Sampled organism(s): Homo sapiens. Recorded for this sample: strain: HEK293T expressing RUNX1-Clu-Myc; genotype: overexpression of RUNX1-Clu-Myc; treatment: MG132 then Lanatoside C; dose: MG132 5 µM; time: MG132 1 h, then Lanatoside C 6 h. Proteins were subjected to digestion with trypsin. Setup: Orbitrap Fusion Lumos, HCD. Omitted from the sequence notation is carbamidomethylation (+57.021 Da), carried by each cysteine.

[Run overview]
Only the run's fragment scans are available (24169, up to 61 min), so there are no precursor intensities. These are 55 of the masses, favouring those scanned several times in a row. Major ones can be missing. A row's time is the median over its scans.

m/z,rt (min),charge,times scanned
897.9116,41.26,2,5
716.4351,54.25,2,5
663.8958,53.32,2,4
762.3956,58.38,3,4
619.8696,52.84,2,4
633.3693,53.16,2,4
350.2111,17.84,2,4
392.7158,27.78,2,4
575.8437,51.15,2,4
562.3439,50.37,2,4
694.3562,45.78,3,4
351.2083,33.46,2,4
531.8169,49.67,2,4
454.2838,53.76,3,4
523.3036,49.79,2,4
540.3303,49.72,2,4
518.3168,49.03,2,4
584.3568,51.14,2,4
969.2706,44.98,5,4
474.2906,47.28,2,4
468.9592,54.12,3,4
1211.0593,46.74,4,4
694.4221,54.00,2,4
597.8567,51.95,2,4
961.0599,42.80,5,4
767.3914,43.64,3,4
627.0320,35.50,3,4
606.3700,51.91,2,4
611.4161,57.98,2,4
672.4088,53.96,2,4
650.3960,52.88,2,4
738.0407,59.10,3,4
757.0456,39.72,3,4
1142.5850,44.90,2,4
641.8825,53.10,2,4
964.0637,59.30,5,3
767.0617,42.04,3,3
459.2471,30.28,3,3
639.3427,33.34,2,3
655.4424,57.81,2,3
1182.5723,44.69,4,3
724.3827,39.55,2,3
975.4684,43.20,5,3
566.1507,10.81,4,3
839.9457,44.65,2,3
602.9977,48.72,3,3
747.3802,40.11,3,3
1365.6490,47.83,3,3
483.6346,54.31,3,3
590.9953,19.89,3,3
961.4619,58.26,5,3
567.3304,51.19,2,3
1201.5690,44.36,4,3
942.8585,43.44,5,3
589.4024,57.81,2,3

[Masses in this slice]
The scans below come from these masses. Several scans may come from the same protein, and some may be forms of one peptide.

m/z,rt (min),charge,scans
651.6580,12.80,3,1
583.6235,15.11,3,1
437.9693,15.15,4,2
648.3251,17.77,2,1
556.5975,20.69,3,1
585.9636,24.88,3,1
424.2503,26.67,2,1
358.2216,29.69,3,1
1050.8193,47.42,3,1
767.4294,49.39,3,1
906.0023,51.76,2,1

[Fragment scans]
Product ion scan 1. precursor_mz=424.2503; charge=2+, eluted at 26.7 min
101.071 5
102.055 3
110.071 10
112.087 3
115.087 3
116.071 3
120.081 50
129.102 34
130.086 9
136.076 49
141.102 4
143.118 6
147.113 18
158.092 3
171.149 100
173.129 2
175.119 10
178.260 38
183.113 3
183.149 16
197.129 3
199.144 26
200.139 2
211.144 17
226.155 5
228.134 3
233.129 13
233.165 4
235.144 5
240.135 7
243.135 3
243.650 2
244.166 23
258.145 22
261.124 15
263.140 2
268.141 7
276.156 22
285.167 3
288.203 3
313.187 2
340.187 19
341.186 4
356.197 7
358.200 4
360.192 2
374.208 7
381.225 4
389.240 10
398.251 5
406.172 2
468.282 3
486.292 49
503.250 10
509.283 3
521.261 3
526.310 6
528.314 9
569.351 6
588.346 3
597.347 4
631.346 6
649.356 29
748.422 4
Fragment ions: 147.113 y1; 276.156 y2; 389.240 y3; 486.292 y4; 243.650 y4^2+; 649.356 y5; 748.422 y6; 199.144 b2; 129.102 y1-18; 130.086 y1-17; 258.145 y2-18; 468.282 y4-18; 631.346 y5-18; 171.149 a2; 183.149 PL-28 internal; 211.144 PL internal; 233.129 YP-28 internal; 235.144 VY-28 internal; 243.135 LE internal; 261.124 YP internal; 263.140 VY internal; 340.187 PLE internal; 360.192 VYP internal; 374.208 YPL internal; 503.250 YPLE internal; 102.055 immonium E; 136.076 immonium Y
Sequence: VVYPLEK
Reliability: firm
From: H/ACA ribonucleoprotein complex subunit DKC1 (DKC1, O60832)

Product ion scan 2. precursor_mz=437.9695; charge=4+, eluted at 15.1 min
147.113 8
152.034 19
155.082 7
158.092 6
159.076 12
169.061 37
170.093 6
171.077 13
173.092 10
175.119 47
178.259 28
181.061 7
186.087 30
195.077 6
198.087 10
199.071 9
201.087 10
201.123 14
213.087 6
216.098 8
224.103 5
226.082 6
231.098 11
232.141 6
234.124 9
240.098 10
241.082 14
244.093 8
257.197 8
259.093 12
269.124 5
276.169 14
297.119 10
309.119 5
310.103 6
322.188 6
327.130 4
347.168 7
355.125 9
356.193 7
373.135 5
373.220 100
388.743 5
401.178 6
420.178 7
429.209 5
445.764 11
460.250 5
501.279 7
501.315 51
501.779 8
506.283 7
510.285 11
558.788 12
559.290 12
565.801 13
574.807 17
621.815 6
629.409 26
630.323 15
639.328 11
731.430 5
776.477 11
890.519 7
Fragment ions: 175.119 y1; 276.169 y2; 373.220 y3; 501.315 y4; 629.409 y5; 776.477 y6; 388.743 y6^2+; 890.519 y7; 445.764 y7^2+; 510.285 y8^2+; 574.807 y9^2+; 639.328 y10^2+; 186.087 b2; 401.178 b4; 356.193 y3-17; 501.279 y8-18^2+; 565.801 y9-18^2+; 630.323 y10-18^2+; 169.061 b2-17; 297.119 b3-17; 158.092 a2; 159.076 SA internal; 173.092 AE-28 internal; 198.087 QS-18 internal; 201.087 AE internal; 216.098 QS internal; 226.082 EN-18 internal; 231.098 EE-28 internal; 241.082 EE-18 internal; 244.093 EN internal; 257.197 KK internal; 259.093 EE internal; 355.125 EEN-18 internal; 373.135 EEN internal; 501.779 y8-18^2+ isotope
Sequence: GQQSAEEENFKKPTR
Reliability: firm
From: Mortality factor 4-like protein 2 (MORF4L2, Q15014)

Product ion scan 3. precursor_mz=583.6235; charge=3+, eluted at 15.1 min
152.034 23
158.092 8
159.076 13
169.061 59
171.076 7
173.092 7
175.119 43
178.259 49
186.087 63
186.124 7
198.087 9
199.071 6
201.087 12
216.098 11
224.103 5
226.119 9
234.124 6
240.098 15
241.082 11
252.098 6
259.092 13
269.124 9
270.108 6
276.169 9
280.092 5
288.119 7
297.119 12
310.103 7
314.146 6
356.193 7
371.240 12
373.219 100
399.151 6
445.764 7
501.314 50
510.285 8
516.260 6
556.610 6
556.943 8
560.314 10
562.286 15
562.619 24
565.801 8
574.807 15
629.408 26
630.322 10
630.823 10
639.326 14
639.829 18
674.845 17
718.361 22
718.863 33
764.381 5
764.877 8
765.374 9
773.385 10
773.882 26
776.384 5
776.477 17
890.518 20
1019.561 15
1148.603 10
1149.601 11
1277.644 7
The same neutral mass as scan 2, in a different charge state and at about the same time. Recurring here: that scan's y4, y5, y6, y7, y7^2+, y8^2+, y9^2+ and y10^2+.
Fragment ions: 175.119 y1; 276.169 y2; 373.219 y3; 501.314 y4; 629.408 y5; 776.477 y6; 890.518 y7; 445.764 y7^2+; 1019.561 y8; 510.285 y8^2+; 1148.603 y9; 574.807 y9^2+; 1277.644 y10; 639.326 y10^2+; 674.845 y11^2+; 718.361 y12^2+; 186.087 b2; 314.146 b3; 356.193 y3-17; 565.801 y9-18^2+; 630.322 y10-18^2+; 773.385 y13-18^2+; 773.882 y13-17^2+; 169.061 b2-17; 297.119 b3-17; 158.092 a2; 159.076 SA internal; 173.092 AE-28 internal; 198.087 QS-18 internal; 201.087 AE internal; 216.098 QS internal; 241.082 EE-18 internal; 259.092 EE internal; 270.108 SAE-18 internal; 288.119 SAE internal; 630.823 y10-18^2+ isotope; 639.829 y10^2+ isotope; 718.863 y12^2+ isotope; 1149.601 y9 isotope
Sequence: GQQSAEEENFKKPTR
Reliability: firm
From: Mortality factor 4-like protein 2 (MORF4L2, Q15014)

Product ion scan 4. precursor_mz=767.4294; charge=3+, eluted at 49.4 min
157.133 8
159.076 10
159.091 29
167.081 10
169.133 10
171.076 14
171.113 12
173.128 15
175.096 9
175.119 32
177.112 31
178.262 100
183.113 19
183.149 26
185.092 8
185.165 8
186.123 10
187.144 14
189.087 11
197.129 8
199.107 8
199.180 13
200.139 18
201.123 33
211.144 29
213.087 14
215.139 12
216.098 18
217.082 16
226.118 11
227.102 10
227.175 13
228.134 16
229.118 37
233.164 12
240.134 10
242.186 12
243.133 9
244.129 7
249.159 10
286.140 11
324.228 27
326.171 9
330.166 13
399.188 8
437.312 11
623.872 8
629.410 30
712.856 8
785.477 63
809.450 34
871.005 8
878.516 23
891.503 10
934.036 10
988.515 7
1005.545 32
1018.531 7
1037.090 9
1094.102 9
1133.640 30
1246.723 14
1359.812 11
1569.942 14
Fragment ions: 175.119 y1; 629.410 y5; 891.503 y7; 1005.545 y8; 1133.640 y9; 1246.723 y10; 623.872 y10^2+; 1359.812 y11; 1569.942 y13; 785.477 y13^2+; 878.516 y14^2+; 1094.102 y18^2+; 229.118 b2; 330.166 b3; 988.515 y8-17; 934.036 y15-17^2+; 399.188 b4-18; 201.123 a2; 324.228 PLL internal; 437.312 PLLL internal; 159.091 immonium W
Sequence: LDTSQWPLLLKNFDKLNVR
Reliability: firm
From: H/ACA ribonucleoprotein complex subunit DKC1 (DKC1, O60832)

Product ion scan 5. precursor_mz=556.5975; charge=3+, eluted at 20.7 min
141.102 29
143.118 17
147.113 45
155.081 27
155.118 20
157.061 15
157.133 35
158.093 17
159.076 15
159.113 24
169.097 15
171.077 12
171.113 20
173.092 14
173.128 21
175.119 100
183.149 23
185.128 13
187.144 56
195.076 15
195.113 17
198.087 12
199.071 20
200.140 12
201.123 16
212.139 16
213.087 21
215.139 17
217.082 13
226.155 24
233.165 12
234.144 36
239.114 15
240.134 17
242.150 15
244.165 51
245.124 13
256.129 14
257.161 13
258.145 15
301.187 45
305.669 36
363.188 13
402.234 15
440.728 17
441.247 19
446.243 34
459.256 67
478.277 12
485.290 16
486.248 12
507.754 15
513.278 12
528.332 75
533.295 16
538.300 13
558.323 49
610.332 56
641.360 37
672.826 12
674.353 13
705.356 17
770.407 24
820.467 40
Fragment ions: 147.113 y1; 244.165 y2; 301.187 y3; 402.234 y4; 459.256 y5; 558.323 y6; 705.356 y7; 446.243 b4; 674.353 b6; 226.155 y2-18; 441.247 y5-18; 641.360 y7-64; 770.407 y8-64; 212.139 b2-64; 240.134 VGT-18 internal; 256.129 TGP internal; 258.145 VGT internal
Sequence: KM[Oxidation]VAIDCEM[Oxidation]VGTGPK
Reliability: firm
From: Interferon-stimulated 20 kDa exonuclease-like 2 (ISG20L2, Q9H9L3)

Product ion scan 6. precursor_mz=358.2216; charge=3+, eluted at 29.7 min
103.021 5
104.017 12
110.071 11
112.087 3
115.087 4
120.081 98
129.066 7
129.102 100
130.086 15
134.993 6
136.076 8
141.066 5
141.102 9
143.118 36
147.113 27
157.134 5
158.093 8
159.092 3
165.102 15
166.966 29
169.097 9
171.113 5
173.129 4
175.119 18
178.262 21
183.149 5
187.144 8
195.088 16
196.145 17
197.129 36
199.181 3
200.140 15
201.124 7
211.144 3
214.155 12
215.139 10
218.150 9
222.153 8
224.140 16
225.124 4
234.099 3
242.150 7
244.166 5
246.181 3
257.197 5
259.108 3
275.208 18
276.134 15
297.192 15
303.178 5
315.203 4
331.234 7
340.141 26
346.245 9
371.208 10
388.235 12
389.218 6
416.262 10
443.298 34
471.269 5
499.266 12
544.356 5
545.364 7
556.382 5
Fragment ions: 147.113 y1; 275.208 y2; 346.245 y3; 443.298 y4; 222.153 y4^2+; 556.382 y5; 416.262 y7^2+; 242.150 b2; 389.218 b3; 129.102 y1-18; 130.086 y1-17; 257.197 y2-18; 224.140 b2-18; 225.124 b2-17; 371.208 b3-18; 499.266 b4-18; 214.155 a2; 297.192 PAK internal; 120.081 immonium F
Sequence: QLFQLPAKK
Reliability: firm
From: Mortality factor 4-like protein 2 (MORF4L2, Q15014)

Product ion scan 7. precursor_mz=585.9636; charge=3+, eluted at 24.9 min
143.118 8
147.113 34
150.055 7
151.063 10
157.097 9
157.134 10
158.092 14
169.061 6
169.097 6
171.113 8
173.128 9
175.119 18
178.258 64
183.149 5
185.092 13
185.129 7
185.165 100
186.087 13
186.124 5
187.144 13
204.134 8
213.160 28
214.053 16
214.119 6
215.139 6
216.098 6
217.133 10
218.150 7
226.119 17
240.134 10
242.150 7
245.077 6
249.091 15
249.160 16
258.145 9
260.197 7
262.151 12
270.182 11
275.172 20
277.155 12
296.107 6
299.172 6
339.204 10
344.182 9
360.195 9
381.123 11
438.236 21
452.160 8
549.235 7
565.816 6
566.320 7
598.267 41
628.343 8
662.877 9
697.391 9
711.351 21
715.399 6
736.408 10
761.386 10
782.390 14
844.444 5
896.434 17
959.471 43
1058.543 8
Fragment ions: 147.113 y1; 218.150 y2; 275.172 y3; 438.236 y4; 598.267 y5; 711.351 y6; 782.390 y7; 896.434 y8; 213.160 b2; 360.195 b3; 761.386 b7; 258.145 y3-17; 697.391 b7-64; 185.165 a2; 299.172 NAI internal; 381.123 CYG internal; 452.160 CYGA internal
Sequence: LVM[Oxidation]KDSAVNAICYGAK
Reliability: firm
From: H/ACA ribonucleoprotein complex subunit DKC1 (DKC1, O60832)

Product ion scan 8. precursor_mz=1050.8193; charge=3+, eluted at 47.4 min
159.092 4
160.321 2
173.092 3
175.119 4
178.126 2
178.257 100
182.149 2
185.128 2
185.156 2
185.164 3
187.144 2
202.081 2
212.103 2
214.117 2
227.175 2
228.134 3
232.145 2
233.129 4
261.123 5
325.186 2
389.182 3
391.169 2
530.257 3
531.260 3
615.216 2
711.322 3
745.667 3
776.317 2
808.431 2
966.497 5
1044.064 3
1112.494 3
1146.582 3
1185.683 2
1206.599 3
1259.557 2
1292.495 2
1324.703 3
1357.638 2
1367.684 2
Fragment ions: nothing assigned
Sequence: unknown

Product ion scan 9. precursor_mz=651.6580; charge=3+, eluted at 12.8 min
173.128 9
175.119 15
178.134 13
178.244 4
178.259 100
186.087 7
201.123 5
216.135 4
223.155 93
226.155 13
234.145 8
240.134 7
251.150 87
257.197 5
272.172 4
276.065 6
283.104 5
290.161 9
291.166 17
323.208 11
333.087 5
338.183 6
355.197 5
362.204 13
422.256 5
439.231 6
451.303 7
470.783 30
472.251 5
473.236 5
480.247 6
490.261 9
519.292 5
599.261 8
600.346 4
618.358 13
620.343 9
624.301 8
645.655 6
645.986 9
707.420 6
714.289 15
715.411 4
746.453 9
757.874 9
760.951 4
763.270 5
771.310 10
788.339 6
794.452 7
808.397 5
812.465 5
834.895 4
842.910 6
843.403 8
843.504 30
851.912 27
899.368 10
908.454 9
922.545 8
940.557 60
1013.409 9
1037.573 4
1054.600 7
Fragment ions: 234.145 y2; 291.166 y3; 362.204 y4; 490.261 y5; 618.358 y6; 746.453 y7; 843.504 y8; 422.256 y8^2+; 940.557 y9; 470.783 y9^2+; 1054.600 y10; 620.343 y12^2+; 757.874 y14^2+; 808.397 y15^2+; 851.912 y16^2+; 908.454 y17^2+; 251.150 b2; 338.183 b3; 439.231 b4; 599.261 b5; 714.289 b6; 771.310 b7; 899.368 b8; 1013.409 b9; 216.135 y2-18; 472.251 y5-18; 473.236 y5-17; 600.346 y6-18; 922.545 y9-18; 1037.573 y10-17; 519.292 y10-17^2+; 842.910 y16-18^2+; 843.403 y16-17^2+; 223.155 a2; 645.655 p-18^3+; 645.986 p-17^3+; 173.128 LS-28 internal; 186.087 GQ internal; 201.123 LS internal; 226.155 PK internal; 257.197 KK internal; 276.065 CD internal; 323.208 PPK internal; 333.087 CDG internal; 451.303 PPKK internal
Sequence: HLSTCDGQNPPKKQAGSK
Reliability: firm
From: NF-kappa-B-repressing factor (NKRF, O15226)

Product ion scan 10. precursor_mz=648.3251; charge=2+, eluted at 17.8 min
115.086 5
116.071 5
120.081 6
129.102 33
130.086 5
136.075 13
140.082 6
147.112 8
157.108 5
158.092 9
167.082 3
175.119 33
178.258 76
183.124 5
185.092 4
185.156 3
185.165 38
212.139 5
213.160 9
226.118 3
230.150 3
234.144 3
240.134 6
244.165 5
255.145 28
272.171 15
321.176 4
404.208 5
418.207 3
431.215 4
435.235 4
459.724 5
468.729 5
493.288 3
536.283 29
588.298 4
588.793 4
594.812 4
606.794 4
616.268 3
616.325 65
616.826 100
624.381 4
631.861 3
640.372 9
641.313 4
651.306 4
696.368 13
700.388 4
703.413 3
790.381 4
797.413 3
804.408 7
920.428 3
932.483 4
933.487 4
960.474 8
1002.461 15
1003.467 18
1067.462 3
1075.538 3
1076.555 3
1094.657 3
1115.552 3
Fragment ions: 175.119 y1; 272.171 y2; 435.235 y3; 536.283 y4; 651.306 y5; 404.208 y6^2+; 468.729 y7^2+; 213.160 b2; 431.215 b7^2+; 157.108 y1-18; 158.092 y1-17; 255.145 y2-17; 418.207 y3-17; 790.381 y6-17; 459.724 y7-18^2+; 696.368 b6-64; 797.413 b7-64; 960.474 b8-64; 185.165 a2; 616.325 p-64^2+; 136.075 immonium Y
Sequence: VIM[Oxidation]ERDTYPR
Reliability: firm
From: H/ACA ribonucleoprotein complex subunit DKC1 (DKC1, O60832)

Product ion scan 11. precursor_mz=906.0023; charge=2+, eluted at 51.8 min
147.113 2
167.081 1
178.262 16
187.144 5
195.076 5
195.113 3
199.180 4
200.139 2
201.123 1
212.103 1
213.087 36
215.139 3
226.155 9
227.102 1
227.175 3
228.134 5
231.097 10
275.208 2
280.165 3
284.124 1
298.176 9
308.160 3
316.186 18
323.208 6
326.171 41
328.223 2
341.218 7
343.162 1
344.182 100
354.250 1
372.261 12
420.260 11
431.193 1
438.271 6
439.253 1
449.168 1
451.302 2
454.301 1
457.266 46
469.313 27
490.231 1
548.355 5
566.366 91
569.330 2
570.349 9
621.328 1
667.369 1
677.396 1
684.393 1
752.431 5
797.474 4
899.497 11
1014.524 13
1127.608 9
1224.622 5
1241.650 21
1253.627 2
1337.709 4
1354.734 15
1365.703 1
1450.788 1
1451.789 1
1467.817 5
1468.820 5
Fragment ions: 147.113 y1; 275.208 y2; 372.261 y3; 469.313 y4; 566.366 y5; 752.431 y7; 899.497 y8; 1014.524 y9; 1127.608 y10; 1241.650 y11; 621.328 y11^2+; 1354.734 y12; 1467.817 y13; 231.097 b2; 344.182 b3; 457.266 b4; 570.349 b5; 684.393 b6; 797.474 b7; 354.250 y3-18; 451.302 y4-18; 677.396 y6-18; 1224.622 y11-17; 1337.709 y12-17; 1450.788 y13-17; 213.087 b2-18; 326.171 b3-18; 439.253 b4-18; 667.369 b6-17; 316.186 a3; 187.144 TL-28 internal; 195.113 PP internal; 199.180 LL-28 internal; 200.139 LN-28 internal; 215.139 TL internal; 226.155 PK internal; 227.102 EP internal; 227.175 LL internal; 228.134 LN internal; 284.124 GEP internal; 323.208 PPK internal; 328.223 TLL internal; 341.218 LLN internal; 343.162 NLD internal; 420.260 PPPK internal; 431.193 FGEP internal; 449.168 DFGE internal; 454.301 LLLN internal; 490.231 NLDF internal; 1451.789 y13-17 isotope; 1468.820 y13 isotope
Sequence: [Acetyl]-STLLLNLDFGEPPPKK
Reliability: firm
From: Interferon-stimulated 20 kDa exonuclease-like 2 (ISG20L2, Q9H9L3)

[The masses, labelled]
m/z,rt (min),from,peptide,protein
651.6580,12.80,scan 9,HLSTCDGQNPPKKQAGSK,NKRF
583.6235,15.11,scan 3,GQQSAEEENFKKPTR,MORF4L2
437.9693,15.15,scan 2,GQQSAEEENFKKPTR,MORF4L2
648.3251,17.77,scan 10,VIM[Oxidation]ERDTYPR,DKC1
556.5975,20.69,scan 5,KM[Oxidation]VAIDCEM[Oxidation]VGTGPK,ISG20L2
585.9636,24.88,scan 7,LVM[Oxidation]KDSAVNAICYGAK,DKC1
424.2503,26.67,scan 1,VVYPLEK,DKC1
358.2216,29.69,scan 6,QLFQLPAKK,MORF4L2
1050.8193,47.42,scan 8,unassigned,-
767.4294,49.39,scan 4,LDTSQWPLLLKNFDKLNVR,DKC1
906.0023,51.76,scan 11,[Acetyl]-STLLLNLDFGEPPPKK,ISG20L2

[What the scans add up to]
- Scans 1, 4, 7 and 10: 4 peptides of H/ACA ribonucleoprotein complex subunit DKC1 (DKC1, O60832). These scans cover residues 47-65, 285-291, 299-314 and 369-378 of its 514 residues.
- Scans 2, 3 and 6: 2 peptides of Mortality factor 4-like protein 2 (MORF4L2, Q15014). These scans cover residues 12-26 and 145-153 of its 288 residues.
- Scans 5 and 11: 2 peptides of Interferon-stimulated 20 kDa exonuclease-like 2 (ISG20L2, Q9H9L3). These scans cover residues 2-17 and 178-192 of its 353 residues.